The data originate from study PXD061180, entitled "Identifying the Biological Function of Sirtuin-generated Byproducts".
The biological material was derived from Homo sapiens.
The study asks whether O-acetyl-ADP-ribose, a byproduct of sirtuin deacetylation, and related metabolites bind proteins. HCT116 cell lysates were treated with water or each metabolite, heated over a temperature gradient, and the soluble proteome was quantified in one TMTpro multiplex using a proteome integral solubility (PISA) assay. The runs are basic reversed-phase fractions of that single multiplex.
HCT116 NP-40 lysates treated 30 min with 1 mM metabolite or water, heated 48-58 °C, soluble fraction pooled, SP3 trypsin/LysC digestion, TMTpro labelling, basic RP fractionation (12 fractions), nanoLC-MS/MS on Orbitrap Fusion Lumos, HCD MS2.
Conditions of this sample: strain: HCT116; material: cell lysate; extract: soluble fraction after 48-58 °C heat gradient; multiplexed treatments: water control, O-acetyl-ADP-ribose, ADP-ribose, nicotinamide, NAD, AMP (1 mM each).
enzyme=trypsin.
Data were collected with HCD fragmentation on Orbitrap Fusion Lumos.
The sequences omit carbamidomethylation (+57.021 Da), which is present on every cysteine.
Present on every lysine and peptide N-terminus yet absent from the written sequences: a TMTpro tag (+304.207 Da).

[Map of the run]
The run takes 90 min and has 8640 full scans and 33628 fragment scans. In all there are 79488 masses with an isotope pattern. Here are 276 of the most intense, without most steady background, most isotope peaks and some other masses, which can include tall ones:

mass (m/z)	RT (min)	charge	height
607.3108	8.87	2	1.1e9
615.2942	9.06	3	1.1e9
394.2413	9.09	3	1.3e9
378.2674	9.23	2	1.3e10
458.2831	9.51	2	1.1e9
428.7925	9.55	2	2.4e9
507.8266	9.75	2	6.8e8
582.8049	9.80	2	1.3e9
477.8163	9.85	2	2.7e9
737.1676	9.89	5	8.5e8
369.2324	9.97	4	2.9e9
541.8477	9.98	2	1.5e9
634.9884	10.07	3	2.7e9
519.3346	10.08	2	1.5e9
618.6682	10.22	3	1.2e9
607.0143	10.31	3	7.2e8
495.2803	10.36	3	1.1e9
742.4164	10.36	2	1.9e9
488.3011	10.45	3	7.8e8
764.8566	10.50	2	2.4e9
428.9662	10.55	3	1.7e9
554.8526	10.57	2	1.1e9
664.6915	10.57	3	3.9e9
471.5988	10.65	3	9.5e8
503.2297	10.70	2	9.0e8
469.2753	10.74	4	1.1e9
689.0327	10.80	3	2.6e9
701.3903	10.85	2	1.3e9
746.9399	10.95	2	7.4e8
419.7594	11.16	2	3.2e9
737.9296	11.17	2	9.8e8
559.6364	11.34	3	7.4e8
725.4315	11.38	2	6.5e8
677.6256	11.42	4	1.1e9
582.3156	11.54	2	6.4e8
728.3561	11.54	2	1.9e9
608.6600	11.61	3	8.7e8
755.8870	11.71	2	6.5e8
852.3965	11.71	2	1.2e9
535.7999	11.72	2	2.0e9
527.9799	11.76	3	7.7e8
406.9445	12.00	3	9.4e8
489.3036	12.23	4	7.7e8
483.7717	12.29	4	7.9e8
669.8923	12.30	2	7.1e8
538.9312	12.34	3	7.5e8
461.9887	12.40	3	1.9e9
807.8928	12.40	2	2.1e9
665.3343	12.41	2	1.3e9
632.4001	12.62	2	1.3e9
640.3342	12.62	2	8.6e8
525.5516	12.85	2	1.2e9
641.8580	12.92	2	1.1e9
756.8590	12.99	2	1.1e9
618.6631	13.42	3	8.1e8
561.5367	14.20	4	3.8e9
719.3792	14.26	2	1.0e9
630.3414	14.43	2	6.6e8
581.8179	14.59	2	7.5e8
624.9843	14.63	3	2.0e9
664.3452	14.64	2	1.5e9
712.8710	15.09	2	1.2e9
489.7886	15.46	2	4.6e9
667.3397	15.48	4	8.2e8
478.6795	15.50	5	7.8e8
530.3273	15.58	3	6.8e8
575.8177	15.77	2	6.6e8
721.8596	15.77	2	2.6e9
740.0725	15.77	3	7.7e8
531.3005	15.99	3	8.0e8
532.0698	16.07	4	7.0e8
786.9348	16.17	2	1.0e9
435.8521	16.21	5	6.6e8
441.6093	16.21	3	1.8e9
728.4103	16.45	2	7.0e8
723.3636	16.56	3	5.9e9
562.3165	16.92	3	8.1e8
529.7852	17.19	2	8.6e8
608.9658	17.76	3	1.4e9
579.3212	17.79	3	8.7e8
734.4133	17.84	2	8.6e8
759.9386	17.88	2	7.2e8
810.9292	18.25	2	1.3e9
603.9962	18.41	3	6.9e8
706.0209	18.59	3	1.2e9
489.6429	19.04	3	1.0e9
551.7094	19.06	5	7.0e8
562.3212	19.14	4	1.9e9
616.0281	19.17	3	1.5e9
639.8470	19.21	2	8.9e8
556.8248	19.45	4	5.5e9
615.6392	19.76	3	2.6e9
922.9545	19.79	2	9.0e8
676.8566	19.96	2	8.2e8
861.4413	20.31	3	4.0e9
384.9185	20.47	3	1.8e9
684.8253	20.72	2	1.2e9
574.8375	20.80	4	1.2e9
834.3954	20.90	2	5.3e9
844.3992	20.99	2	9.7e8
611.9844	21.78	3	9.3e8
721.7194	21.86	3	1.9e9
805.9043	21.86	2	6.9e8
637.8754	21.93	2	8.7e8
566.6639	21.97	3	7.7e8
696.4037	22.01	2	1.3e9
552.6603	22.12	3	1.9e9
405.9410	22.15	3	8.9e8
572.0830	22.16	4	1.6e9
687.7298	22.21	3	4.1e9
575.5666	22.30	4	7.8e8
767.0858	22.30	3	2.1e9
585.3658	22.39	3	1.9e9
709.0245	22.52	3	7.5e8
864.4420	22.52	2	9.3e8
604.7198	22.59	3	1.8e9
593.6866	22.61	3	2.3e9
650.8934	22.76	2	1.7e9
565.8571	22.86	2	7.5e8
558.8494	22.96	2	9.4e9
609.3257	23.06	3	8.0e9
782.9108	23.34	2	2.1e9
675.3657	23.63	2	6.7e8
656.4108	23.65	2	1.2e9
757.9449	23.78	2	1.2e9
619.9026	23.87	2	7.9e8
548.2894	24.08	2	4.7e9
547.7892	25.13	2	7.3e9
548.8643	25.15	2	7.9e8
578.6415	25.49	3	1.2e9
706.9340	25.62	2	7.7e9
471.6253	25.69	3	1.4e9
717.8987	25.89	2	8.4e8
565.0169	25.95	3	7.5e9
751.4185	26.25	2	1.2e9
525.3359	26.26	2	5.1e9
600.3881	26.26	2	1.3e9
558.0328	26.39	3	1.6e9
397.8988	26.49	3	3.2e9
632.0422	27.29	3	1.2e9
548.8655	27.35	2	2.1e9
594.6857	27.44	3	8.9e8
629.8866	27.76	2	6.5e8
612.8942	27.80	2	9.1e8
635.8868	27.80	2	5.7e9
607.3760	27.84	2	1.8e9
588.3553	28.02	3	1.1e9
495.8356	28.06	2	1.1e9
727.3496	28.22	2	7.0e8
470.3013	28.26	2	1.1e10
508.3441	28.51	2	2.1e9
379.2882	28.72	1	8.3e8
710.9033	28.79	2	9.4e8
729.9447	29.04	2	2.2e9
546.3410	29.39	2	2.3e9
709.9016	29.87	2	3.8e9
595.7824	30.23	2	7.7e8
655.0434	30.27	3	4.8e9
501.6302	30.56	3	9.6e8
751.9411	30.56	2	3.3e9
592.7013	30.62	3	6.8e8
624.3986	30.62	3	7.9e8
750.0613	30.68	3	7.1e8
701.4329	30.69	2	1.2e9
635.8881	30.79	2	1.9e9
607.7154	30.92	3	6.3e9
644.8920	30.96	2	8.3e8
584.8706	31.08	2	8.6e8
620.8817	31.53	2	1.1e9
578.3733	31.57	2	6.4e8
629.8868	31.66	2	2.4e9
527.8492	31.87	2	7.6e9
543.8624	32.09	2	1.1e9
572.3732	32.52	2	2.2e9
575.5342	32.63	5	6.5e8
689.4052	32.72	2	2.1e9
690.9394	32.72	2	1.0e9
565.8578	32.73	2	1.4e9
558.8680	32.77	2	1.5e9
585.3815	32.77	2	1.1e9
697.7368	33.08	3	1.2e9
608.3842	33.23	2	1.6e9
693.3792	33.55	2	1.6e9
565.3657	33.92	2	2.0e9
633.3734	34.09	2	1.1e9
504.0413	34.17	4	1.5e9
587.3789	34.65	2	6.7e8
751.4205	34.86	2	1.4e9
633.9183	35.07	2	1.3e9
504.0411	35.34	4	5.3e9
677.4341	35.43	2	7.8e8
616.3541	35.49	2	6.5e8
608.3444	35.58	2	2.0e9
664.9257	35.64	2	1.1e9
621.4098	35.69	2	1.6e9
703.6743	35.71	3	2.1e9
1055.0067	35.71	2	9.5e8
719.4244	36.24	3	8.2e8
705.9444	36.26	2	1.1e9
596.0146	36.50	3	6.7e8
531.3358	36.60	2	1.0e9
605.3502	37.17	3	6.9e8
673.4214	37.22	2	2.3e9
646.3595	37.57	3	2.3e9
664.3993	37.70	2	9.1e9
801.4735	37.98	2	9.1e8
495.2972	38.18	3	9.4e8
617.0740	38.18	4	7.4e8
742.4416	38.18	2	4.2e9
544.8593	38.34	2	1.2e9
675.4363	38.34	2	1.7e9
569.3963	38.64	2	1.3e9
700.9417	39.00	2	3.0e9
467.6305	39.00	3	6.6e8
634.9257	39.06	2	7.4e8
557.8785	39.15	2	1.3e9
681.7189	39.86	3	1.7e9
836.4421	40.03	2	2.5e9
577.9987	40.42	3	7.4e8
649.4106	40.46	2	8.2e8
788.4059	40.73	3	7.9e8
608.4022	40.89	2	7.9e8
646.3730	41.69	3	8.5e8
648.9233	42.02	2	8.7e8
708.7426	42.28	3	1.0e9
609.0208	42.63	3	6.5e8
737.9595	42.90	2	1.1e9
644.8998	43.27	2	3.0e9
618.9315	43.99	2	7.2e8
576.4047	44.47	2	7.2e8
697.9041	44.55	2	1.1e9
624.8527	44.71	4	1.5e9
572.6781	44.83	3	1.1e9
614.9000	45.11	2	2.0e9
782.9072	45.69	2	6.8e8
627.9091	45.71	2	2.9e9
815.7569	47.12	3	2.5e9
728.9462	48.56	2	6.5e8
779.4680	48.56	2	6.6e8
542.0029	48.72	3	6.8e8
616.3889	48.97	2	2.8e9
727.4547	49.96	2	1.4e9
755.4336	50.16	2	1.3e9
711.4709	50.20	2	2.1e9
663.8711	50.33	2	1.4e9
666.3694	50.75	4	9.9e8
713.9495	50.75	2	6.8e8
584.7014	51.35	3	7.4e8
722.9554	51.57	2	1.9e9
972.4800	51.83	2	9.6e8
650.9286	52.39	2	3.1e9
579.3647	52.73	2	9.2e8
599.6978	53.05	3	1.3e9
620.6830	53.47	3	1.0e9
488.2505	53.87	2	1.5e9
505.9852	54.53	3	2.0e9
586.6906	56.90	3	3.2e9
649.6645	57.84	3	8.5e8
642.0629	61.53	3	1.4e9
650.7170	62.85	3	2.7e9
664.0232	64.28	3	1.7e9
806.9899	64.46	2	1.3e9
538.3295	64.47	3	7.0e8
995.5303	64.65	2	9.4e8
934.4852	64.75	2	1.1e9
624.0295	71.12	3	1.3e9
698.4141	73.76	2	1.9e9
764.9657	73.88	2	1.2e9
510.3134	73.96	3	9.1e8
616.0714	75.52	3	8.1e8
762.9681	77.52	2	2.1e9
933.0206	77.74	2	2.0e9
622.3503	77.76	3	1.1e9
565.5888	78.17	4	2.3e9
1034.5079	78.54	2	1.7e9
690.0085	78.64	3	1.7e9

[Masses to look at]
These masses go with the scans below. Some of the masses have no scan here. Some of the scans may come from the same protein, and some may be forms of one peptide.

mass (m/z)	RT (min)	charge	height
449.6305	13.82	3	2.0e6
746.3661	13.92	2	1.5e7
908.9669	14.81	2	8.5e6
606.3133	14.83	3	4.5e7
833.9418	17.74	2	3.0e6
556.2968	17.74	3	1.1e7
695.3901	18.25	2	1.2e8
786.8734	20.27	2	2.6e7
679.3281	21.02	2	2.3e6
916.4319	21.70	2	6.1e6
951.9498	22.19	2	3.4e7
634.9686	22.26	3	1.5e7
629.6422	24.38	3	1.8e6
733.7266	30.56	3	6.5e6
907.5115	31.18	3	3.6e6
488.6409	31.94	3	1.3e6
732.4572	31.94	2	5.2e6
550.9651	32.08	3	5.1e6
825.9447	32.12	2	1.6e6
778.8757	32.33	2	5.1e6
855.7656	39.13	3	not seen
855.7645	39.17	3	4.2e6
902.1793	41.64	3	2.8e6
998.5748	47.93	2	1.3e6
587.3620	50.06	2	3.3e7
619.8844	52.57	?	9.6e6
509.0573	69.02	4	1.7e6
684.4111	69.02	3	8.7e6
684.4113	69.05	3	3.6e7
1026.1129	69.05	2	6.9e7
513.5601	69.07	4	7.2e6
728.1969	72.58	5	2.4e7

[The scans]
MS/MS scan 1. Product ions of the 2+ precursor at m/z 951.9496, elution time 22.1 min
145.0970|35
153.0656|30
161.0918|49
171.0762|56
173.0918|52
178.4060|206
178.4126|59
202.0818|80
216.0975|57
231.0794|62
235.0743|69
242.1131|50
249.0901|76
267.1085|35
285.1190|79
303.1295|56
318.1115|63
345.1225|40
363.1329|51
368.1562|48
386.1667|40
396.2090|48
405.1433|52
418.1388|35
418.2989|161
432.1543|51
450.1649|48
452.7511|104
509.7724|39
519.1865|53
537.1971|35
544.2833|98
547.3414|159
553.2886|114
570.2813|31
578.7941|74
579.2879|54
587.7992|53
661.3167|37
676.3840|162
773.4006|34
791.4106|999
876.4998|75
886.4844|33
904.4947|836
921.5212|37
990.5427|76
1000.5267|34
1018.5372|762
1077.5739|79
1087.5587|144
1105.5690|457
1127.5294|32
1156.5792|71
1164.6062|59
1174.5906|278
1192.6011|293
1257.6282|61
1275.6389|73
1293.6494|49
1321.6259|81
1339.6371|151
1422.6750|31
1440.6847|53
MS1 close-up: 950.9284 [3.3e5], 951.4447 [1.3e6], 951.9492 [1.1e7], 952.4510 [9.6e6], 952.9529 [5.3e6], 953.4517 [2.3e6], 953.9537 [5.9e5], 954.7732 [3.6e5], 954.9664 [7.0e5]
Proposed sequence: LEEDINSSM(ox)TNSTAA
Posterior probability: 0.99
Not ruled out: none close
Protein: Poly(rC)-binding protein 1 (PCBP1, Q15365)
Fragment matches: int TA-CO 145.10, y2 161.09, int TA 173.09, int NS 202.08, int TN 216.10, int M(ox)T-H2O 231.08, int SM(ox) 235.07, int M(ox)T 249.09, int TNS-H2O 285.12, int TNS 303.13, int M(ox)TN-H2O 345.12, int M(ox)TN 363.13, b1 418.30, int SM(ox)TN 450.16, b2 547.34, b3 676.38, b4-H2O 773.40, b4 791.41, a5 876.50, b5-H2O 886.48, b5 904.49, a6 990.54, b6-H2O 1000.53, b6 1018.54, a7 1077.57, b7-H2O 1087.56, b7 1105.57, a8 1164.61, b8-H2O 1174.59, b8 1192.60, b9-CH4SO 1275.64, b9-H2O 1321.63, b9 1339.64, b10-H2O 1422.68, b10 1440.68

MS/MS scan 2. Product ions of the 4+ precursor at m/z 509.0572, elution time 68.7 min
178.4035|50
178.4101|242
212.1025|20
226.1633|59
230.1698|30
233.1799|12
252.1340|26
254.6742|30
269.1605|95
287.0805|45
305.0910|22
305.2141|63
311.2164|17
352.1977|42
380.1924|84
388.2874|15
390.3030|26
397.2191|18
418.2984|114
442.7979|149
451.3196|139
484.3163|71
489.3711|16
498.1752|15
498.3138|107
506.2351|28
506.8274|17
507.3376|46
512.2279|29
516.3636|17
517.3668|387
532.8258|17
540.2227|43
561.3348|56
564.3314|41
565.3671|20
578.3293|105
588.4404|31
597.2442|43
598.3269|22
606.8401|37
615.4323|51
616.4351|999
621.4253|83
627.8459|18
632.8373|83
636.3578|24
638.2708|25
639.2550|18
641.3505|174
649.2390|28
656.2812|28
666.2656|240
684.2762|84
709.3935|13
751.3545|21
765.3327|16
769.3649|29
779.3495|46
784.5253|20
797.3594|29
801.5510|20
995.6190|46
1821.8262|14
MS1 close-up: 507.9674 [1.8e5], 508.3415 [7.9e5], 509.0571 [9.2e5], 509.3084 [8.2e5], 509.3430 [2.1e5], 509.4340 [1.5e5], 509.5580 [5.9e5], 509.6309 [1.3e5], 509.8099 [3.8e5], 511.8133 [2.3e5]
Proposed sequence: LVVPAT(-h2o)QCGSLIGK
Posterior probability: 0.85
Not ruled out: none close
Protein: Poly(rC)-binding protein 1 (PCBP1, Q15365)
Fragment matches: int T(-h2o)Q 212.10, y1++ 226.16, int PAT(-h2o) 252.13, y2++ 254.67, int CGS-H2O 287.08, int CGS 305.09, intact tag 305.21, y3++ 311.22, int PAT(-h2o)Q 380.19, a1 390.30, b1 418.30, y1 451.32, a2 489.37, b2 517.37, int PAT(-h2o)QC 540.22, a3 588.44, int PAT(-h2o)QCG 597.24, b3 616.44, y3 621.43, y11++ 709.39, b5 784.53, b7 995.62

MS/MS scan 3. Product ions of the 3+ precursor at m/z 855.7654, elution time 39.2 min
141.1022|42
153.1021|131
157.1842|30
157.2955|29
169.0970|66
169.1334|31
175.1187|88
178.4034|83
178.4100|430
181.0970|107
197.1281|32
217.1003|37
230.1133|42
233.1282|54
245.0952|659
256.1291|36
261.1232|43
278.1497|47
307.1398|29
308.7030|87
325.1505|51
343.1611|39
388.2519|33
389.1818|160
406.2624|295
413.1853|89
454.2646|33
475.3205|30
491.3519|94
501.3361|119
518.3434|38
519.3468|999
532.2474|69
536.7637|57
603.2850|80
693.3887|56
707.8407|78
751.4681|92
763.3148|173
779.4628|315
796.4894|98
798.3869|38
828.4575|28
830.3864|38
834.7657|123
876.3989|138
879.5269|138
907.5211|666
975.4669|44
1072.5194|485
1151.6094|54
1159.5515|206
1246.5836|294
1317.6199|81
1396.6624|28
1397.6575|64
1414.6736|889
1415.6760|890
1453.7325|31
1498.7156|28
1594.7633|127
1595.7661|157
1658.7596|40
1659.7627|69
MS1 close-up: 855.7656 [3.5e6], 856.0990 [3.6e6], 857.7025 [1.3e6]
Proposed sequence: TIPYQPM(ox)PASSPVICAGGQDR
Posterior probability: 0.95
Not ruled out: none close
Protein: Poly(rC)-binding protein 1 (PCBP1, Q15365)
Fragment matches: int PA-CO 141.10, int PA 169.10, int PV-CO 169.13, y1 175.12, int PV 197.13, int PM(ox)-CO 217.10, int PY-CO 233.13, int PM(ox) 245.10, int PAS 256.13, int PY 261.12, int PASS 343.16, int PYQ 389.18, b1 406.26, int PM(ox)PA 413.19, a2 491.35, b2-H2O 501.34, b2 519.35, y5 532.25, y10++ 536.76, y6 603.29, y14++ 707.84, a4 751.47, y7 763.31, b4 779.46, y8 876.40, a5 879.53, b5 907.52, y9 975.47, y10 1072.52, b7 1151.61, y11 1159.55, y12 1246.58, y13 1317.62, y14-H2O 1396.66, y14-NH3 1397.66, y14 1414.67, y14 isotope 1415.68, y16-CH4SO 1594.76, y16-CH4SO isotope 1595.77, y16 1658.76, y16 isotope 1659.76

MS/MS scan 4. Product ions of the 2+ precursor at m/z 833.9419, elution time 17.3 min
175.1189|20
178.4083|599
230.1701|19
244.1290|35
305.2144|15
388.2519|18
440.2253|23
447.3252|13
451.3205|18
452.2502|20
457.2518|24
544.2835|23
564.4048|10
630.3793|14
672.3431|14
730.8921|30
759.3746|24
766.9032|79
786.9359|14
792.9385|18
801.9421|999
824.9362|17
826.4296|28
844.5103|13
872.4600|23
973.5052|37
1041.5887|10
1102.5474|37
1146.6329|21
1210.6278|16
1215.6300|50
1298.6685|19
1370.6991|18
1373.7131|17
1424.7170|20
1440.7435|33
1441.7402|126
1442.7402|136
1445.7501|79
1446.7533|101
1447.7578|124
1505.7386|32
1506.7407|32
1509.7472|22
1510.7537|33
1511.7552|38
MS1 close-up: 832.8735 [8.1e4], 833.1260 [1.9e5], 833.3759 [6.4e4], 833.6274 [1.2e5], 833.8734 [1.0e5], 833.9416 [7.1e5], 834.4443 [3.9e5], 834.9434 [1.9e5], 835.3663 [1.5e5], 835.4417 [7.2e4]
Proposed sequence: M(ox)LETLSQSPQGR
Posterior probability: 0.90
Not ruled out: none close
Protein: Poly(rC)-binding protein 1 (PCBP1, Q15365)
Fragment matches: y1 175.12, intact tag 305.21, y4-NH3 440.23, b1 452.25, y4 457.25, y5 544.28, b3-CH4SO 630.38, y6 672.34, y7 759.37, prec-CH4SO++ 801.94, prec-H2O++ 824.94, b5-CH4SO 844.51, y8 872.46, y9 973.51, y10 1102.55, b8-CH4SO 1146.63, b8 1210.63, y11 1215.63

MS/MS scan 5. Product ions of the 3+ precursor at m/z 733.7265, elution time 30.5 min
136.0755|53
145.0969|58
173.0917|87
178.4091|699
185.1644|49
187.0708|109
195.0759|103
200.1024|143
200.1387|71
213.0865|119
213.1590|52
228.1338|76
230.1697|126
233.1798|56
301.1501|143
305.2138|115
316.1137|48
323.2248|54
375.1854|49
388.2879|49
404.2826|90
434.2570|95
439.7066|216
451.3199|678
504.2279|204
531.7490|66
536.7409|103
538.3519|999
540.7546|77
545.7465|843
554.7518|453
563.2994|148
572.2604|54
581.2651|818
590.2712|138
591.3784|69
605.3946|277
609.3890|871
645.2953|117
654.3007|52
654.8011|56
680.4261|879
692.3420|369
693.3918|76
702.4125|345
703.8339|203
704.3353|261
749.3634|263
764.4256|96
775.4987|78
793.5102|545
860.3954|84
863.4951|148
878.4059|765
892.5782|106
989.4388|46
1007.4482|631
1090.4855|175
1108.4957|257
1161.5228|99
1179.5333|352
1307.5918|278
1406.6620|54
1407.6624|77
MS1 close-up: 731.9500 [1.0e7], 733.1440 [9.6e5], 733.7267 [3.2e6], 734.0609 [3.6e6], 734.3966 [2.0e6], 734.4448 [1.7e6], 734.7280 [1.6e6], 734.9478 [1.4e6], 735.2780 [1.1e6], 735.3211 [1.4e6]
Proposed sequence: EEEGEETAQVLAASK
Posterior probability: 0.99
Not ruled out: none close
Protein: Ubiquitin carboxyl-terminal hydrolase MINDY-2 (MINDY2, Q8NBR6)
Fragment matches: int TA-CO 145.10, int TA 173.09, int VL-CO 185.16, int EG 187.07, int AQ 200.10, int QV-CO 200.14, int VL 213.16, int QV 228.13, int TAQ 301.15, intact tag 305.21, int EEG 316.11, b1 434.26, y1 451.32, y2 538.35, b2 563.30, y3-H2O 591.38, y3 609.39, y4 680.43, b3 692.34, b4 749.36, y5-H2O 775.50, y5 793.51, b5-H2O 860.40, b5 878.41, y6 892.58, b6-H2O 989.44, b6 1007.45, b7-H2O 1090.49, b7 1108.50, b8-H2O 1161.52, b8 1179.53, b9 1307.59, b10 1406.66, b10 isotope 1407.66

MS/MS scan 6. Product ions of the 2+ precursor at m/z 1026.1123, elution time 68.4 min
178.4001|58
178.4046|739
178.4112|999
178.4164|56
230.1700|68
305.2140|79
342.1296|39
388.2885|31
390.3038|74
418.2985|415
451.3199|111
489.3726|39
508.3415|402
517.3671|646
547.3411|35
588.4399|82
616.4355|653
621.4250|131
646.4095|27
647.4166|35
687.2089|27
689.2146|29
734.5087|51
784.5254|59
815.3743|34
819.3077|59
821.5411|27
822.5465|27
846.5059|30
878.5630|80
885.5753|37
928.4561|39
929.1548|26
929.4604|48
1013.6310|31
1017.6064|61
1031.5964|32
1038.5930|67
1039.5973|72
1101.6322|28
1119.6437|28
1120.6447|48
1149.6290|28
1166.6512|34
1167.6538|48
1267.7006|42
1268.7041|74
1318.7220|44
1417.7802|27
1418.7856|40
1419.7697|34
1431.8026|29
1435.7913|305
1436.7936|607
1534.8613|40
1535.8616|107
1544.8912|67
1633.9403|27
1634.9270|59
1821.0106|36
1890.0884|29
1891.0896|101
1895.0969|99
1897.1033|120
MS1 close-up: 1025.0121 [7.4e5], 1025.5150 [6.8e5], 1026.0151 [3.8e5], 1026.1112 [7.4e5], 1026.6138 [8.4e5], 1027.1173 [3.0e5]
Compared with scan 2, the neutral mass is about 18.01 Da heavier. Recurring here: scan 2's b1, b2, b3, b5, y1 and y3. Moved by the same mass: that scan's b7 to 1013.63.
Proposed sequence: LVVPATQCGSLIGK
Posterior probability: 0.99
Not ruled out: none close
Protein: Poly(rC)-binding protein 1 (PCBP1, Q15365)
Fragment matches: intact tag 305.21, a1 390.30, b1 418.30, y1 451.32, a2 489.37, y2 508.34, b2 517.37, a3 588.44, b3 616.44, y3 621.43, y4 734.51, b5 784.53, y5 821.54, y5 isotope 822.55, y6 878.56, b6 885.58, b7 1013.63, prec-NH3++ 1017.61, y7 1038.59, y7 isotope 1039.60, y8-NH3 1149.63, y8 1166.65, y8 isotope 1167.65, y9 1267.70, y11-H2O 1417.78, y11-H2O isotope 1418.79, y11 1435.79, y12 1534.86, y13 1633.94

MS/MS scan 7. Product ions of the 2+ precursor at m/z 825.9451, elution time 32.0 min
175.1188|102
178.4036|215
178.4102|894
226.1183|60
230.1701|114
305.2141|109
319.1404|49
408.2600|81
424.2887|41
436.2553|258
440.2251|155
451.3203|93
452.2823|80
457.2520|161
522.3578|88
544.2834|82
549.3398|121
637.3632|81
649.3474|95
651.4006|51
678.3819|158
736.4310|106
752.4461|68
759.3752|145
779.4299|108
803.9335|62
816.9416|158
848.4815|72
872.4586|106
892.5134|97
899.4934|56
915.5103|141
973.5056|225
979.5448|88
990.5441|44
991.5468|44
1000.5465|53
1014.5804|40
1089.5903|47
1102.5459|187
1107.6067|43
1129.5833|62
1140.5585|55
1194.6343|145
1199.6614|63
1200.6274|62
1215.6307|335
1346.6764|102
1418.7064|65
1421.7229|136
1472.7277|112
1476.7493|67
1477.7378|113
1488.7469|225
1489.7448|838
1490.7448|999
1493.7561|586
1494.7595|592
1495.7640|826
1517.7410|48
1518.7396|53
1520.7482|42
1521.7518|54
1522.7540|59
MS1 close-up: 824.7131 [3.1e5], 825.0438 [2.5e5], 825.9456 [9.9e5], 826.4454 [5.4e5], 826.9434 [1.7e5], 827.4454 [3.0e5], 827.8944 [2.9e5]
Relative to scan 4, this peptide measures about 15.99 Da lighter. The peaks in common include that scan's y1, y4, y5, y7, y8, y9, y10 and y11. Moved by the same mass: that scan's b1 to 436.26, b8 to 1194.63.
Proposed sequence: MLETLSQSPQGR
Posterior probability: 0.99
Not ruled out: none close
Protein: Poly(rC)-binding protein 1 (PCBP1, Q15365)
Fragment matches: y1 175.12, intact tag 305.21, a1 408.26, b1 436.26, y4-NH3 440.23, y4 457.25, y5 544.28, b2 549.34, b3 678.38, y7 759.38, b4 779.43, prec-H2O++ 816.94, y8 872.46, b5 892.51, y9 973.51, b6 979.54, b7-H2O 1089.59, y10 1102.55, b7 1107.61, b8 1194.63, y11 1215.63

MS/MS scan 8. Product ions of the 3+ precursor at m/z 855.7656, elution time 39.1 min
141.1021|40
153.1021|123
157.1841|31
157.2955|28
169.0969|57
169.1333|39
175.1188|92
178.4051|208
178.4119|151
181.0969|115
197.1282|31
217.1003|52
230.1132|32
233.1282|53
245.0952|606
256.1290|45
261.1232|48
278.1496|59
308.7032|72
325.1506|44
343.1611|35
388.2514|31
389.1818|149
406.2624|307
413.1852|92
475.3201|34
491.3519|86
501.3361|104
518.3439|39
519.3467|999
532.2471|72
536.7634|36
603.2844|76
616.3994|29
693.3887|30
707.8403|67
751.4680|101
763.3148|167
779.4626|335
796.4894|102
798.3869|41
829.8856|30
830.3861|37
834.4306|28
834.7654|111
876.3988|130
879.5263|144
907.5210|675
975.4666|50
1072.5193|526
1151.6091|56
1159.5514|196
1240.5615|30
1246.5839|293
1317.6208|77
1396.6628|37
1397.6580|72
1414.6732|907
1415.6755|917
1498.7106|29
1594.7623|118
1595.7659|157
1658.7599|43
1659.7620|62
Same precursor as scan 3 and at about the same time. The peaks in common include that scan's y10, y10++, y11, y12, y13, y14, y14++ and y16.
Proposed sequence: TIPYQPM(ox)PASSPVICAGGQDR
Posterior probability: 0.95
Not ruled out: none close
Protein: Poly(rC)-binding protein 1 (PCBP1, Q15365)
Fragment matches: int PA-CO 141.10, int PA 169.10, int PV-CO 169.13, y1 175.12, int PV 197.13, int PM(ox)-CO 217.10, int PY-CO 233.13, int PM(ox) 245.10, int PAS 256.13, int PY 261.12, int PASS 343.16, int PYQ 389.18, b1 406.26, int PM(ox)PA 413.19, a2 491.35, b2-H2O 501.34, b2 519.35, y5 532.25, y10++ 536.76, y6 603.28, b3 616.40, y14++ 707.84, a4 751.47, y7 763.31, b4 779.46, y16++ 829.89, y16++ isotope 830.39, prec-CH4SO+++ 834.43, y8 876.40, a5 879.53, b5 907.52, y9 975.47, y10 1072.52, b7 1151.61, y11 1159.55, y12 1246.58, y13 1317.62, y14-H2O 1396.66, y14-NH3 1397.66, y14 1414.67, y14 isotope 1415.68, y16-CH4SO 1594.76, y16-CH4SO isotope 1595.77, y16 1658.76, y16 isotope 1659.76

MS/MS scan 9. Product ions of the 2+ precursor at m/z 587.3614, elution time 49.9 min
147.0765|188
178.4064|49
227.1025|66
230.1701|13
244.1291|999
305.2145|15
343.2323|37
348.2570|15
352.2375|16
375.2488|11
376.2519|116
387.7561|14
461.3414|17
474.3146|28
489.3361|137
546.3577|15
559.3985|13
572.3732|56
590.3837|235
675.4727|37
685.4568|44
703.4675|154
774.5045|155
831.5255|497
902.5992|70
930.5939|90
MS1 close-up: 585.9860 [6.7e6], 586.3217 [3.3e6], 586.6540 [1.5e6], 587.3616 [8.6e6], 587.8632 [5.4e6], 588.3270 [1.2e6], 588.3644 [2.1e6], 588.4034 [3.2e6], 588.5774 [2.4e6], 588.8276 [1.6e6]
Proposed sequence: AITIAGVPQ
Posterior probability: 0.99
Not ruled out: none close
Protein: Poly(rC)-binding protein 1 (PCBP1, Q15365)
Fragment matches: y1 147.08, y2-NH3 227.10, y2 244.13, intact tag 305.21, a1 348.26, b1 376.25, a2 461.34, b2 489.34, b3-H2O 572.37, b3 590.38, a4 675.47, b4-H2O 685.46, b4 703.47, b5 774.50, b6 831.53, a7 902.60, b7 930.59

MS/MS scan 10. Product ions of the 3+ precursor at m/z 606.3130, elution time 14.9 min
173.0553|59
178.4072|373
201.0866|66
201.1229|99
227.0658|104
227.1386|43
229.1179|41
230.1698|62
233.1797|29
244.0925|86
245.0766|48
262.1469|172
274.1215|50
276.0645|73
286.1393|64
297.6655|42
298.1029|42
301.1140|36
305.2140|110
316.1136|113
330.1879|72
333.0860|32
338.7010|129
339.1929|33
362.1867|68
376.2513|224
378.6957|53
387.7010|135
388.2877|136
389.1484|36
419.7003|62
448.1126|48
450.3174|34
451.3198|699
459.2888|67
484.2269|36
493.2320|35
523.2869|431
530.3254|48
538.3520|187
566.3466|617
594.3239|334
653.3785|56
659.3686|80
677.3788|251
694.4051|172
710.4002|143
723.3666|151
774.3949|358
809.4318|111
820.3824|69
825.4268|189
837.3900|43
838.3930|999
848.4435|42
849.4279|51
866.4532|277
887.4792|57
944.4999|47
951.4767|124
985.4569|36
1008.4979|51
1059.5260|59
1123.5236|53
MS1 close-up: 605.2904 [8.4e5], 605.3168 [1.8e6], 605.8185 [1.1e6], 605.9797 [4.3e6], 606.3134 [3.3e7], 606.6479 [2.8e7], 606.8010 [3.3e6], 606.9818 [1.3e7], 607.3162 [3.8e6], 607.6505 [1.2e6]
Proposed sequence: AM(ox)AEDLGDQDK
Posterior probability: 0.99
Not ruled out: none close
Protein: RNA polymerase-associated protein RTF1 homolog (RTF1, Q92541)
Fragment matches: int GD 173.06, int AE 201.09, int DL-CO 201.12, int ED-H2O 227.07, int DL 229.12, int DQ 244.09, int ED 245.08, int DLG 286.14, int AED-H2O 298.10, int GDQ 301.11, intact tag 305.21, int AED 316.11, y3-H2O++ 338.70, y3-NH3++ 339.19, b1 376.25, y1 451.32, b2-CH4SO 459.29, b2 523.29, b3-CH4SO 530.33, y2 566.35, b3 594.32, b4-CH4SO 659.37, y3-NH3 677.38, y3 694.41, b4 723.37, b5-CH4SO 774.39, y4 809.43, b5-H2O 820.38, b5 838.39, y5-H2O 848.44, y5-NH3 849.43, y5 866.45, b6-CH4SO 887.48, b7-CH4SO 944.50, b6 951.48, b7 1008.50, b8-CH4SO 1059.53, b8 1123.52

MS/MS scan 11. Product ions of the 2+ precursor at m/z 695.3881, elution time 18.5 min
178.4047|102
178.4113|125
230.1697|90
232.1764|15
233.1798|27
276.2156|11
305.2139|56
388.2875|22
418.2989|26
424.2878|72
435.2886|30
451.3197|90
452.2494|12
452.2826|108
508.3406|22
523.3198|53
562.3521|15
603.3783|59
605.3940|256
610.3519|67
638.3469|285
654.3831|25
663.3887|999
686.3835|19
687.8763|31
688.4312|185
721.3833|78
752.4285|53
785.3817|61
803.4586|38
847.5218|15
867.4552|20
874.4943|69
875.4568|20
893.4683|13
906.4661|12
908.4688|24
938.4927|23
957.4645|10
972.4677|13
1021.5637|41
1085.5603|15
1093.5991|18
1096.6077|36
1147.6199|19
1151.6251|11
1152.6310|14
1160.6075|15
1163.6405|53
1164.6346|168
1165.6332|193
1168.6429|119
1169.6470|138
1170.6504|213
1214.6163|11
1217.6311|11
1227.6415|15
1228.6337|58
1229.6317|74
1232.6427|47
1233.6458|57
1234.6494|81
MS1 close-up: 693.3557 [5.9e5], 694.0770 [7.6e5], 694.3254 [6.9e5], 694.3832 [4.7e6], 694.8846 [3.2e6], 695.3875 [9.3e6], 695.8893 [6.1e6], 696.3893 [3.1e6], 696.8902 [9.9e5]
Proposed sequence: FADM(ox)PGK
Posterior probability: 0.99
Not ruled out: none close
Protein: WW domain-binding protein 11 (WBP11, Q9Y2W2)
Fragment matches: intact tag 305.21, a1 424.29, y1 451.32, b1 452.28, y2 508.34, b2 523.32, y3 605.39, a3 610.35, b3 638.35, prec-CH4SO++ 663.39, prec-H2O++ 686.38, y4-CH4SO 688.43, b4-CH4SO 721.38, y4 752.43, b4 785.38, y5-CH4SO 803.46, y5 867.46, y6-CH4SO 874.49, b6-CH4SO 875.46, y6 938.49

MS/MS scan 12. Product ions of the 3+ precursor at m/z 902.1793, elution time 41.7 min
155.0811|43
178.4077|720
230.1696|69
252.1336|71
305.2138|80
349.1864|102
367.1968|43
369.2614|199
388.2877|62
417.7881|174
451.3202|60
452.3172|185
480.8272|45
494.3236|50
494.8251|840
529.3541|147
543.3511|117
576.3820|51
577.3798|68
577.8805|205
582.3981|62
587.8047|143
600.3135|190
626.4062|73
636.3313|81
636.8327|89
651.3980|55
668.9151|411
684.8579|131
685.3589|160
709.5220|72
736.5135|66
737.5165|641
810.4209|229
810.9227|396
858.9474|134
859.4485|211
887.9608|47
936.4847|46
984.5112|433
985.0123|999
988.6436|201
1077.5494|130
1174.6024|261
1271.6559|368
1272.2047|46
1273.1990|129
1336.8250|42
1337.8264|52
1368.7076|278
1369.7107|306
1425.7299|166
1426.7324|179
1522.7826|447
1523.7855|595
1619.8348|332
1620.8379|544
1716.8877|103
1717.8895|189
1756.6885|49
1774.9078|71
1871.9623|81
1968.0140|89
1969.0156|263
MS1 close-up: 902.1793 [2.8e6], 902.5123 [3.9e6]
Proposed sequence: KPPGPPPGPPPPQVVQMYGR
Posterior probability: 0.99
Not ruled out: none close
Protein: WW domain-binding protein 11 (WBP11, Q9Y2W2)
Fragment matches: int PG 155.08, int PPG 252.13, intact tag 305.21, int PPGP 349.19, b1++ 369.26, b2++ 417.79, b4++ 494.83, b5++ 543.35, y10++ 587.80, y11++ 636.33, y11++ isotope 636.83, b8++ 668.92, y12++ 684.86, y12++ isotope 685.36, a1 709.52, b1 737.52, y15++ 810.42, y15++ isotope 810.92, y16++ 858.95, y16++ isotope 859.45, y19++ 984.51, y19++ isotope 985.01, b4 988.64, y9 1077.55, y10 1174.60, y11 1271.66, b8 1336.83, b8 isotope 1337.83, y12 1368.71, y12 isotope 1369.71, y13 1425.73, y13 isotope 1426.73, y14 1522.78, y14 isotope 1523.79, y15 1619.83, y15 isotope 1620.84, y16 1716.89, y16 isotope 1717.89, y19 1968.01

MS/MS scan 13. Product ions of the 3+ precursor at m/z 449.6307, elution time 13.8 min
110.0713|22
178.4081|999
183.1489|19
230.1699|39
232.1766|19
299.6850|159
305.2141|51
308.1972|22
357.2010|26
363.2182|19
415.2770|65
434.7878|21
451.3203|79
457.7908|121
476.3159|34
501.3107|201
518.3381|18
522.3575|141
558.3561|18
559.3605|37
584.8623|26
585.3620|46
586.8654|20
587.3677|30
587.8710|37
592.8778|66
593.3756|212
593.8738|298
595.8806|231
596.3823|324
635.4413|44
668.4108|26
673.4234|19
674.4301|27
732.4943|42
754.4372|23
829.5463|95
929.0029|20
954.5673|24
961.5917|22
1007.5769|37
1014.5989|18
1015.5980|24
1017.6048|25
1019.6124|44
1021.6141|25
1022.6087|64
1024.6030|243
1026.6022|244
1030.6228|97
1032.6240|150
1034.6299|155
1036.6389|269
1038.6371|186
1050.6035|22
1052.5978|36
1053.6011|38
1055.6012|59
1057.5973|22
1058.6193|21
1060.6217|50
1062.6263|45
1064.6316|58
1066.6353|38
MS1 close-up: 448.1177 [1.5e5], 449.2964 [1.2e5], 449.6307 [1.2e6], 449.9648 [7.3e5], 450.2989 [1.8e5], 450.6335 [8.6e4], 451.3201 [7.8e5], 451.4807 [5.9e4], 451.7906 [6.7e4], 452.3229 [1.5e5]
Proposed sequence: GRPPLAK
Posterior probability: 0.99
Not ruled out: none close
Protein: Protein FAM171B (FAM171B, Q6P995)
Fragment matches: b3-NH3++ 299.69, intact tag 305.21, b3++ 308.20, y5++ 415.28, y1 451.32, b2-NH3 501.31, b2 518.34, y2 522.36, y3 635.44, y4 732.49, y5 829.55

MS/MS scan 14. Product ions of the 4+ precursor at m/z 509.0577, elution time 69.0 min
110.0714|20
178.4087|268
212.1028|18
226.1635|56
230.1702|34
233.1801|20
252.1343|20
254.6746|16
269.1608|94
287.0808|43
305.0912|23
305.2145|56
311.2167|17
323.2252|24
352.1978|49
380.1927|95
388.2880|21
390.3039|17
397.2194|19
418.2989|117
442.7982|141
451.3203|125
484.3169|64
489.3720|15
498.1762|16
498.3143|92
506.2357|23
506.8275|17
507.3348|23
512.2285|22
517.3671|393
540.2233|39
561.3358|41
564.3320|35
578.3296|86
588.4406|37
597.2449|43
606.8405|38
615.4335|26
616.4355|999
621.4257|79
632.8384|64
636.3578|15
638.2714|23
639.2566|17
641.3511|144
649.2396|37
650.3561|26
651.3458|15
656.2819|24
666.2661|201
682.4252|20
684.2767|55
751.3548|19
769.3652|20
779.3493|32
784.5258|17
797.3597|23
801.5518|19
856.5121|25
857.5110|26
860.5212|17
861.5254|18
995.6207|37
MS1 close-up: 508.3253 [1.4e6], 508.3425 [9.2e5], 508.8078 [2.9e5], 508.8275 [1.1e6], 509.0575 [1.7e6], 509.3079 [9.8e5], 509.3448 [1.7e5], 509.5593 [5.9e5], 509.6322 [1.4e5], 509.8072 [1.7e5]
The same precursor as scan 2 and at about the same time. Recurring here: scan 2's b3, b5, b7, y1, y1++, y2++, y3 and y3++.
Proposed sequence: LVVPAT(-h2o)QCGSLIGK
Posterior probability: 0.85
Not ruled out: none close
Protein: Poly(rC)-binding protein 1 (PCBP1, Q15365)
Fragment matches: int T(-h2o)Q 212.10, y1++ 226.16, int PAT(-h2o) 252.13, y2++ 254.67, int CGS-H2O 287.08, int CGS 305.09, intact tag 305.21, y3++ 311.22, int PAT(-h2o)Q 380.19, a1 390.30, b1 418.30, y1 451.32, a2 489.37, b2 517.37, int PAT(-h2o)QC 540.22, a3 588.44, int PAT(-h2o)QCG 597.24, b3 616.44, y3 621.43, b5 784.53, b7 995.62

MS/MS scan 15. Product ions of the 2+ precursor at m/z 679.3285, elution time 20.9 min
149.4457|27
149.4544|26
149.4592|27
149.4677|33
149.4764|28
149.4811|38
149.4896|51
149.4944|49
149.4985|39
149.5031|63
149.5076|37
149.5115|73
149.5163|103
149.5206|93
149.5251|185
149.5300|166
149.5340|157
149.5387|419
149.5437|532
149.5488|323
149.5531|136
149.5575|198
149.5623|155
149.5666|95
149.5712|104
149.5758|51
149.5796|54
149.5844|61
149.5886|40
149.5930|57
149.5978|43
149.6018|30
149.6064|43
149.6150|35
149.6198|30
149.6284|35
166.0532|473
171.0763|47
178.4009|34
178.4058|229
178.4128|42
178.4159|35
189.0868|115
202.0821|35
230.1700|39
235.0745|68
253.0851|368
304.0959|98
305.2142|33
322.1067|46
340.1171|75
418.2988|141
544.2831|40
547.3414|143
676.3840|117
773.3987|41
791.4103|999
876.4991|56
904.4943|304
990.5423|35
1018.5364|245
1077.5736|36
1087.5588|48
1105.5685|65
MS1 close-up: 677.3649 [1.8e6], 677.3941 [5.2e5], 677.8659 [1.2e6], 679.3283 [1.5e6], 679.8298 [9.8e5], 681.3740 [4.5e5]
Compared with scan 1, the neutral mass is about 545.24 Da lighter. The peaks in common include that scan's b1, b2, b3, b4, b5, b6 and b7.
Proposed sequence: LEEDINSSM(ox)
Posterior probability: 0.99
Not ruled out: none close
Protein: Poly(rC)-binding protein 1 (PCBP1, Q15365)
Fragment matches: y1 166.05, y2-CH4SO 189.09, int NS 202.08, y2-H2O 235.07, y2 253.09, intact tag 305.21, y3-H2O 322.11, y3 340.12, b1 418.30, b2 547.34, b3 676.38, b4-H2O 773.40, b4 791.41, a5 876.50, b5 904.49, a6 990.54, b6 1018.54, a7 1077.57, b7-H2O 1087.56, b7 1105.57

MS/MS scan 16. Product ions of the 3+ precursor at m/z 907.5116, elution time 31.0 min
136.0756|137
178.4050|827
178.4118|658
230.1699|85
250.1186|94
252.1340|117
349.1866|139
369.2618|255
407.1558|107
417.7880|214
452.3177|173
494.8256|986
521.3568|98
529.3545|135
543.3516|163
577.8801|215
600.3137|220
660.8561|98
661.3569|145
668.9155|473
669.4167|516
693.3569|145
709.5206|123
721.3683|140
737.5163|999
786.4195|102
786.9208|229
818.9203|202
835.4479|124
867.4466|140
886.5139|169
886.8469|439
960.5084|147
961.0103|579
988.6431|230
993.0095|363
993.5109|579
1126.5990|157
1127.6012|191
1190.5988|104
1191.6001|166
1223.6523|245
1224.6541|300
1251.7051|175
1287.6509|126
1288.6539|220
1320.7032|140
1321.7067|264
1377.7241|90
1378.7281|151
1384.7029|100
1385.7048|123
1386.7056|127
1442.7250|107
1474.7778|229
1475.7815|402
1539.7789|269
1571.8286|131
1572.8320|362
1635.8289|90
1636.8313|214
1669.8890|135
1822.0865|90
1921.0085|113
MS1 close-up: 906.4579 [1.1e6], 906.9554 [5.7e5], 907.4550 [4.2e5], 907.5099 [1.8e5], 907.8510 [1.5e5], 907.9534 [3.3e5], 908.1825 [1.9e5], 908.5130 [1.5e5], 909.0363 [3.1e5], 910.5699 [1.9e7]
Compared with scan 12, this peptide measures about 16.00 Da heavier. Shared peaks include scan 12's b1, b1++, b2++, b4, b4++, b5++ and b8++. Shifted by that mass: that scan's y10 to 1190.60, y11 to 1287.65, y12 to 1384.70, y15 to 1635.83.
Proposed sequence: KPPGPPPGPPPPQVVQM(ox)YGR
Posterior probability: 0.90
Not ruled out: none close
Protein: WW domain-binding protein 11 (WBP11, Q9Y2W2)
Fragment matches: immonium Y 136.08, int PPG 252.13, int PPGP 349.19, b1++ 369.26, b2++ 417.79, b4++ 494.83, b5++ 543.35, b8++ 668.92, b8++ isotope 669.42, a1 709.52, y13++ 721.37, b1 737.52, b4 988.64, y10-CH4SO 1126.60, y10-CH4SO isotope 1127.60, y10 1190.60, y11-CH4SO 1223.65, y11-CH4SO isotope 1224.65, y11 1287.65, y12-CH4SO 1320.70, y13-CH4SO 1377.72, y13-CH4SO isotope 1378.73, y12 1384.70, y12 isotope 1385.70, y12 2nd isotope 1386.71, y14-CH4SO 1474.78, y14-CH4SO isotope 1475.78, y15-CH4SO 1571.83, y15 1635.83

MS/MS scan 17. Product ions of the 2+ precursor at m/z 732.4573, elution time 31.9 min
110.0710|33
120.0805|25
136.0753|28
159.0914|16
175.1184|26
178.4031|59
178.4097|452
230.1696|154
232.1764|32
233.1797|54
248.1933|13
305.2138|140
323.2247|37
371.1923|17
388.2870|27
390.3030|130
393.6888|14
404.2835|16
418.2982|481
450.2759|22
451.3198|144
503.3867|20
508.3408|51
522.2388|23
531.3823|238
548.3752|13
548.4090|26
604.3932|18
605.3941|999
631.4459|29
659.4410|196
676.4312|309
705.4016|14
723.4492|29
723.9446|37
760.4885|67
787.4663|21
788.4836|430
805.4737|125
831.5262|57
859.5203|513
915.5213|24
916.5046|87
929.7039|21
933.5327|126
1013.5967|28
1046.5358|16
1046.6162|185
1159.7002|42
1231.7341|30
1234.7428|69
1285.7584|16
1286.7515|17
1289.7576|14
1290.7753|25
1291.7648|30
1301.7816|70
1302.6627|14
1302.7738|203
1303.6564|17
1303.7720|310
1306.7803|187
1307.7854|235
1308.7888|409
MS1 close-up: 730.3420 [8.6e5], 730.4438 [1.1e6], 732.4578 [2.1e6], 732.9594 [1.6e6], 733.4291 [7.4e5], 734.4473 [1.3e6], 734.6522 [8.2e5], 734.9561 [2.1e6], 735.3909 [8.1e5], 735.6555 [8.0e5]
Proposed sequence: LLQEAPGK
Posterior probability: 0.99
Not ruled out: none close
Protein: DNA-directed RNA polymerase, mitochondrial (POLRMT, O00411)
Fragment matches: intact tag 305.21, int LQE 371.19, a1 390.30, b1 418.30, y1 451.32, a2 503.39, y2 508.34, b2 531.38, y3 605.39, a3 631.45, b3 659.44, y4 676.43, prec-H2O++ 723.45, prec-NH3++ 723.94, a4 760.49, y5-H2O 787.47, b4 788.48, y5 805.47, a5 831.53, b5 859.52, y6-H2O 915.52, y6-NH3 916.50, y6 933.53, b7 1013.60, y7 1046.62

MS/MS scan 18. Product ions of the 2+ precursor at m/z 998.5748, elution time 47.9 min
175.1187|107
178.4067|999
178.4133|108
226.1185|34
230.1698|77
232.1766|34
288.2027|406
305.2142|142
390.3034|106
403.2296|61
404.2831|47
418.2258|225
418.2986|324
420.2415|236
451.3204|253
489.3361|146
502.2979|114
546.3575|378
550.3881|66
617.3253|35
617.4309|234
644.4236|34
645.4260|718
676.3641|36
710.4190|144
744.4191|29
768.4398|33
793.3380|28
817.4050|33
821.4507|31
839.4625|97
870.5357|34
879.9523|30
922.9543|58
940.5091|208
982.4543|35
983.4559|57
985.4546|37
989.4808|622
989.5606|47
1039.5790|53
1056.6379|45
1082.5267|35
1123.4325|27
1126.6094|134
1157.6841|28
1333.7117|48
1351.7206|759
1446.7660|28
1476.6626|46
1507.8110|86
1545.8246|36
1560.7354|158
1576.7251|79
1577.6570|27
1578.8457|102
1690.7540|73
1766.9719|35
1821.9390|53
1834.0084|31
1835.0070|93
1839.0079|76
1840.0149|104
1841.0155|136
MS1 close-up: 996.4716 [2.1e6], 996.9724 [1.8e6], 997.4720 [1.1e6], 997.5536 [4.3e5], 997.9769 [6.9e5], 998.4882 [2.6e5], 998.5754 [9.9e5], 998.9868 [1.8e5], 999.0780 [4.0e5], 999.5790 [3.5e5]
Proposed sequence: IAGVPQSVTECVK
Posterior probability: 0.99
Not ruled out: none close
Protein: Poly(rC)-binding protein 1 (PCBP1, Q15365)
Fragment matches: int PQ 226.12, intact tag 305.21, a1 390.30, b1 418.30, y1 451.32, b2 489.34, b3 546.36, y2 550.39, a4 617.43, b4 645.43, y9++ 676.36, y3 710.42, y4-H2O 821.45, y4 839.46, b6 870.54, y5 940.51, prec-H2O++ 989.56, y6 1039.58, b8 1056.64, y7 1126.61, b9 1157.68, y9-H2O 1333.71, y9 1351.72, b11 1446.77, y11 1507.81, b12 1545.82, y12 1578.85

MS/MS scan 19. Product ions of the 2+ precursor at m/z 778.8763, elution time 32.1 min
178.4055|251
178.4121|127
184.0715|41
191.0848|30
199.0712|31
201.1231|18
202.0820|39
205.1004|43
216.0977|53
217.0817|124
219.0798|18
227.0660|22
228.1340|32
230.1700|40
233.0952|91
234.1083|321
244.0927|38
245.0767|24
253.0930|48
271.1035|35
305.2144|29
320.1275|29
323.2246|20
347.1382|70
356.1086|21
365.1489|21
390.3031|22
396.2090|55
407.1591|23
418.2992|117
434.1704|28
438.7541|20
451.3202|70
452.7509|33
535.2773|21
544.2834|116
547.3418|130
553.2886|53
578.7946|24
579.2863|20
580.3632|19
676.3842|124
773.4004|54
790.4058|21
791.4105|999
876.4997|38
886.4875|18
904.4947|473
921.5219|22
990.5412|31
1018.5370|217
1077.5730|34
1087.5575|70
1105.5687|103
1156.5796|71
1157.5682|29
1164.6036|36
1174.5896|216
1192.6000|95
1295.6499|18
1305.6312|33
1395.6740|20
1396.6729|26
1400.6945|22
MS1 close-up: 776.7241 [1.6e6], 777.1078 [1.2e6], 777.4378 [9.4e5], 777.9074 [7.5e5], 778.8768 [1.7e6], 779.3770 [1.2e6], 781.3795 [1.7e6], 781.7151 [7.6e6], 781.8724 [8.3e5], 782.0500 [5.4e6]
Relative to scan 15, the neutral mass is about 199.10 Da heavier. Recurring here: scan 15's b1, b2, b3, b4, b5, b6 and b7. Shifted by that mass: scan 15's y1 to 365.15 (y3 here).
Proposed sequence: LEEDINSSMTN
Posterior probability: 0.99
Not ruled out: none close
Protein: Poly(rC)-binding protein 1 (PCBP1, Q15365)
Fragment matches: int NS-H2O 184.07, int SM-CO 191.08, int NS 202.08, int MT-CO 205.10, y2-H2O 216.10, y2-NH3 217.08, int SM 219.08, int ED-H2O 227.07, int IN 228.13, int MT 233.10, y2 234.11, int ED 245.08, intact tag 305.21, int SMT 320.13, y3-H2O 347.14, y3 365.15, a1 390.30, int SSMT 407.16, b1 418.30, y4-H2O 434.17, b2 547.34, b3 676.38, b4-H2O 773.40, b4 791.41, a5 876.50, b5-H2O 886.49, b5 904.49, a6 990.54, b6 1018.54, a7 1077.57, b7-H2O 1087.56, b7 1105.57, a8 1164.60, b8-H2O 1174.59, b8 1192.60, b9-H2O 1305.63

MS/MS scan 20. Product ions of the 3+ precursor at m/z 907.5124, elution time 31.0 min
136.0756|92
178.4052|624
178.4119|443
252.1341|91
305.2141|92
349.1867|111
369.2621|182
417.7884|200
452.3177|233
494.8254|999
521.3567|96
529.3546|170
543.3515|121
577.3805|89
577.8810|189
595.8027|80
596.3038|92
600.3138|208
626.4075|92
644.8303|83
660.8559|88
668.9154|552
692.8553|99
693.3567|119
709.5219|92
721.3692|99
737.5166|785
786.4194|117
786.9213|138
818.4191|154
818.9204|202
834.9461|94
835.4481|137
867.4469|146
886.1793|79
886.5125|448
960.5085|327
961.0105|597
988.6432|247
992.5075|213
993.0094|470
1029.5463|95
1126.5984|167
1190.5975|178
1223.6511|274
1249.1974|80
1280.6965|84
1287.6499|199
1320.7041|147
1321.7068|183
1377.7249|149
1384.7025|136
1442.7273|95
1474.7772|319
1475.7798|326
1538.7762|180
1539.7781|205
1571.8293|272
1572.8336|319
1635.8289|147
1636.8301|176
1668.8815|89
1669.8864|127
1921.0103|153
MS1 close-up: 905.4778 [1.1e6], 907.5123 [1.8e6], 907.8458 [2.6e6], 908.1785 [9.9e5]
The same precursor as scan 16 and at about the same time. Shared peaks include that scan's b4++, b5++, b8++, y10, y11, y12, y13++ and y15.
Proposed sequence: KPPGPPPGPPPPQVVQM(ox)YGR
Posterior probability: 0.90
Not ruled out: none close
Protein: WW domain-binding protein 11 (WBP11, Q9Y2W2)
Fragment matches: immonium Y 136.08, int PPG 252.13, intact tag 305.21, int PPGP 349.19, b1++ 369.26, b2++ 417.79, b4++ 494.83, b5++ 543.35, y10++ 595.80, y10++ isotope 596.30, y12-CH4SO++ 660.86, b8++ 668.92, y12++ 692.86, y12++ isotope 693.36, a1 709.52, y13++ 721.37, b1 737.52, y15-CH4SO++ 786.42, y15-CH4SO++ isotope 786.92, y15++ 818.42, y15++ isotope 818.92, prec-CH4SO+++ 886.18, y19-CH4SO++ 960.51, y19-CH4SO++ isotope 961.01, b4 988.64, y19++ 992.51, y19++ isotope 993.01, y9-CH4SO 1029.55, y10-CH4SO 1126.60, y10 1190.60, y11-CH4SO 1223.65, y11 1287.65, y12-CH4SO 1320.70, y12-CH4SO isotope 1321.71, y13-CH4SO 1377.72, y12 1384.70, y14-CH4SO 1474.78, y14-CH4SO isotope 1475.78, y14 1538.78, y14 isotope 1539.78, y15-CH4SO 1571.83, y15-CH4SO isotope 1572.83, y15 1635.83, y15 isotope 1636.83, y16-CH4SO 1668.88, y16-CH4SO isotope 1669.89

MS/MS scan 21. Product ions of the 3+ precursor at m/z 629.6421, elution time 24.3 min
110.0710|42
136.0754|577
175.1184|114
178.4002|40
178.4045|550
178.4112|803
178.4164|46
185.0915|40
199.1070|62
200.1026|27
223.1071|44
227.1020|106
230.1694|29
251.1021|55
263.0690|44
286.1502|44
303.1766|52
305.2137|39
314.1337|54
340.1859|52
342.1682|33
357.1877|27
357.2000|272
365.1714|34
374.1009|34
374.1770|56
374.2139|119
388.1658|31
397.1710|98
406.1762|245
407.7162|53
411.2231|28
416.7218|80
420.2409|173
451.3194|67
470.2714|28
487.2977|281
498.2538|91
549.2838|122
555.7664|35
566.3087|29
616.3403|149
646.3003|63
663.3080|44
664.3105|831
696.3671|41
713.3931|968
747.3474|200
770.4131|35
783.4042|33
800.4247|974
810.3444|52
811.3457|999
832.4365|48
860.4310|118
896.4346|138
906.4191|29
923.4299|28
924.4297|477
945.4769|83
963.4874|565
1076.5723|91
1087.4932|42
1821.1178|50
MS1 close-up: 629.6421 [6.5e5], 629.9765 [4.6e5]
Proposed sequence: DEDM(ox)LYSPELAQR
Posterior probability: 0.99
Not ruled out: none close
Protein: WW domain-binding protein 11 (WBP11, Q9Y2W2)
Fragment matches: immonium Y 136.08, y1 175.12, int SP 185.09, int PE-CO 199.11, int AQ 200.10, int YS-CO 223.11, int PE 227.10, int YS 251.10, int DM(ox) 263.07, y2-NH3 286.15, y2 303.18, intact tag 305.21, int SPE 314.13, int PEL 340.19, y3-NH3 357.19, y6++ 357.20, y3 374.21, int PELA 411.22, b1 420.24, y4-NH3 470.27, y4 487.30, b2 549.28, y5 616.34, b3-H2O 646.30, b3 664.31, y6-NH3 696.37, y6 713.39, b4-CH4SO 747.35, y7-NH3 783.40, y7 800.42, b4 811.35, b5-CH4SO 860.43, a5 896.43, b5-H2O 906.42, b5 924.43, y8-H2O 945.48, y8 963.49, y9 1076.57, b6 1087.49

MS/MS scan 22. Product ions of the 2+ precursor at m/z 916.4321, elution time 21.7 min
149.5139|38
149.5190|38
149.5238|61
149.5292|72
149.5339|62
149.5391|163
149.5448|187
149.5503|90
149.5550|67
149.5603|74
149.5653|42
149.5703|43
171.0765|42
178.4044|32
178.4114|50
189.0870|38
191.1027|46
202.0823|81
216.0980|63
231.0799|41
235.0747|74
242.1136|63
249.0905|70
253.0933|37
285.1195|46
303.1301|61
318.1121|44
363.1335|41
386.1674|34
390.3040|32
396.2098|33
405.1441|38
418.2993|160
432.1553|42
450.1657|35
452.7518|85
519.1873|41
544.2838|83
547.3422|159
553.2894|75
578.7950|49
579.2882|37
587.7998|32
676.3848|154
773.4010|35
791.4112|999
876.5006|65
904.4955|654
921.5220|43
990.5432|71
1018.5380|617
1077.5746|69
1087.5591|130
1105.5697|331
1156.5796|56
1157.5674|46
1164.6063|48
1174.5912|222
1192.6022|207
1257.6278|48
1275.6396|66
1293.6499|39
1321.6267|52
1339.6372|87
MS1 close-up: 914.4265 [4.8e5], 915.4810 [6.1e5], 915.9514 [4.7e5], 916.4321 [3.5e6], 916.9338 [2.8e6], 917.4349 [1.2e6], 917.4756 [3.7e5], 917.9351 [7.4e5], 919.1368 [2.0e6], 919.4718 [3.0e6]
Against scan 1, this peptide measures about 71.04 Da lighter. Shared peaks include scan 1's b2, b3, b4, b5, b6, b7, b8 and b9.
Proposed sequence: LEEDINSSM(ox)TNSTA
Posterior probability: 0.99
Not ruled out: none close
Protein: Poly(rC)-binding protein 1 (PCBP1, Q15365)
Fragment matches: int ST-H2O 171.08, int ST 189.09, y2 191.10, int NS 202.08, int TN 216.10, int M(ox)T-H2O 231.08, int SM(ox) 235.07, int M(ox)T 249.09, int TNS-H2O 285.12, int TNS 303.13, int M(ox)TN 363.13, a1 390.30, b1 418.30, int SM(ox)TN 450.17, b2 547.34, b3 676.38, b4-H2O 773.40, b4 791.41, a5 876.50, b5 904.50, a6 990.54, b6 1018.54, a7 1077.57, b7-H2O 1087.56, b7 1105.57, a8 1164.61, b8-H2O 1174.59, b8 1192.60, b9-CH4SO 1275.64, b9-H2O 1321.63, b9 1339.64

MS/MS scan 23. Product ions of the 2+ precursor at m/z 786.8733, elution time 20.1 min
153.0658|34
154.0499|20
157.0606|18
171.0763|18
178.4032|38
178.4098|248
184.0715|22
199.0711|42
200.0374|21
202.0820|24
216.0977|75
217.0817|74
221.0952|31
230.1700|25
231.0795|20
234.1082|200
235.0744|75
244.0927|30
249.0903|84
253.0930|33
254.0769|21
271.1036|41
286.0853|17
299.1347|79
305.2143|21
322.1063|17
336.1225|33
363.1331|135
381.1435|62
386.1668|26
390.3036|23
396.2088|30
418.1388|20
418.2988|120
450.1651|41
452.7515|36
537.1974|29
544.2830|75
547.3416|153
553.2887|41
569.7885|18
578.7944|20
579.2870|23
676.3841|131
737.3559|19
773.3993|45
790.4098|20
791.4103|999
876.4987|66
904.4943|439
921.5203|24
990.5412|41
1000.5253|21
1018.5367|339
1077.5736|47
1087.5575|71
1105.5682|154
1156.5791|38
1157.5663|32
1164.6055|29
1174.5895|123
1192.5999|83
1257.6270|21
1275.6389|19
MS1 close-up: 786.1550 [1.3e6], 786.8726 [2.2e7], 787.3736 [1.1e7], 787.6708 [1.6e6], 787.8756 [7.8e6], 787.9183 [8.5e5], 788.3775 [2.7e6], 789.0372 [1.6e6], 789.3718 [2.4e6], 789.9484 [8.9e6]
Relative to scan 19, this peptide measures about 15.99 Da heavier. Shared peaks include scan 19's b2, b3, b4, b5, b6, b7, b8 and y2. Shifted by that mass: that scan's y3 to 381.14.
Proposed sequence: LEEDINSSM(ox)TN
Posterior probability: 0.99
Not ruled out: none close
Protein: Poly(rC)-binding protein 1 (PCBP1, Q15365)
Fragment matches: int NS-H2O 184.07, int NS 202.08, y2-H2O 216.10, y2-NH3 217.08, int M(ox)T-CO 221.10, int M(ox)T-H2O 231.08, y2 234.11, int SM(ox) 235.07, int M(ox)T 249.09, intact tag 305.21, int SSM(ox) 322.11, int SM(ox)T 336.12, y3-H2O 363.13, y3 381.14, a1 390.30, b1 418.30, y4-H2O 450.17, y5-H2O 537.20, b2 547.34, b3 676.38, b4-H2O 773.40, b4 791.41, a5 876.50, b5 904.49, a6 990.54, b6-H2O 1000.53, b6 1018.54, a7 1077.57, b7-H2O 1087.56, b7 1105.57, a8 1164.61, b8-H2O 1174.59, b8 1192.60, b9-CH4SO 1275.64

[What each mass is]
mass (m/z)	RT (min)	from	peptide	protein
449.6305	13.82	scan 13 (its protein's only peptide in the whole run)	GRPPLAK	FAM171B (rests on one peptide)
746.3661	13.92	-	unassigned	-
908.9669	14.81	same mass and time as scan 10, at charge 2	AM(ox)AEDLGDQDK	RTF1
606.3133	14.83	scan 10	AM(ox)AEDLGDQDK	RTF1
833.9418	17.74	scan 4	M(ox)LETLSQSPQGR	PCBP1
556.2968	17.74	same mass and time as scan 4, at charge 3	M(ox)LETLSQSPQGR	PCBP1
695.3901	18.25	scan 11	FADM(ox)PGK	WBP11
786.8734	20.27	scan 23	LEEDINSSM(ox)TN	PCBP1
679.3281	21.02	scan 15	LEEDINSSM(ox)	PCBP1
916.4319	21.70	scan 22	LEEDINSSM(ox)TNSTA	PCBP1
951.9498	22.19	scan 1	LEEDINSSM(ox)TNSTAA	PCBP1
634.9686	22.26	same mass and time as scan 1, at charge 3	LEEDINSSM(ox)TNSTAA	PCBP1
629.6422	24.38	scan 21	DEDM(ox)LYSPELAQR	WBP11
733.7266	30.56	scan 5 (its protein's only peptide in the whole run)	EEEGEETAQVLAASK	MINDY2 (rests on one peptide)
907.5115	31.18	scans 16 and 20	KPPGPPPGPPPPQVVQM(ox)YGR	WBP11
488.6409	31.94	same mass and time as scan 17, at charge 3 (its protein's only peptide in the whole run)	LLQEAPGK	POLRMT (rests on one peptide)
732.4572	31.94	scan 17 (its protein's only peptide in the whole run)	LLQEAPGK	POLRMT (rests on one peptide)
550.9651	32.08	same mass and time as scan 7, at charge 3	MLETLSQSPQGR	PCBP1
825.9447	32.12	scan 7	MLETLSQSPQGR	PCBP1
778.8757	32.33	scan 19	LEEDINSSMTN	PCBP1
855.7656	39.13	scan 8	TIPYQPM(ox)PASSPVICAGGQDR	PCBP1
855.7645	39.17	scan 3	TIPYQPM(ox)PASSPVICAGGQDR	PCBP1
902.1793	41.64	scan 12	KPPGPPPGPPPPQVVQMYGR	WBP11
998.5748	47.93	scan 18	IAGVPQSVTECVK	PCBP1
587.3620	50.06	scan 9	AITIAGVPQ	PCBP1
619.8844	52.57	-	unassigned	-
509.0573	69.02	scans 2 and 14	LVVPAT(-h2o)QCGSLIGK	PCBP1
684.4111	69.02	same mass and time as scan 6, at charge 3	LVVPATQCGSLIGK	PCBP1
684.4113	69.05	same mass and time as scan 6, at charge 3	LVVPATQCGSLIGK	PCBP1
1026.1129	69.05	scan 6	LVVPATQCGSLIGK	PCBP1
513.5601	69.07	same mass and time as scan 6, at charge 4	LVVPATQCGSLIGK	PCBP1
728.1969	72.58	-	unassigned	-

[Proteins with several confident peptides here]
- Scans 1, 2, 3, 4, 6, 7, 8, 9, 14, 15, 18, 19, 22 and 23: 9 peptides of Poly(rC)-binding protein 1 (PCBP1, Q15365). These scans cover residues 79-93, 102-115, 145-160, 166-177 and 180-200 of its 356 residues.
- Scans 11, 12, 16, 20 and 21: 3 peptides of WW domain-binding protein 11 (WBP11, Q9Y2W2). These scans cover residues 198-217, 231-243 and 310-316 of its 641 residues.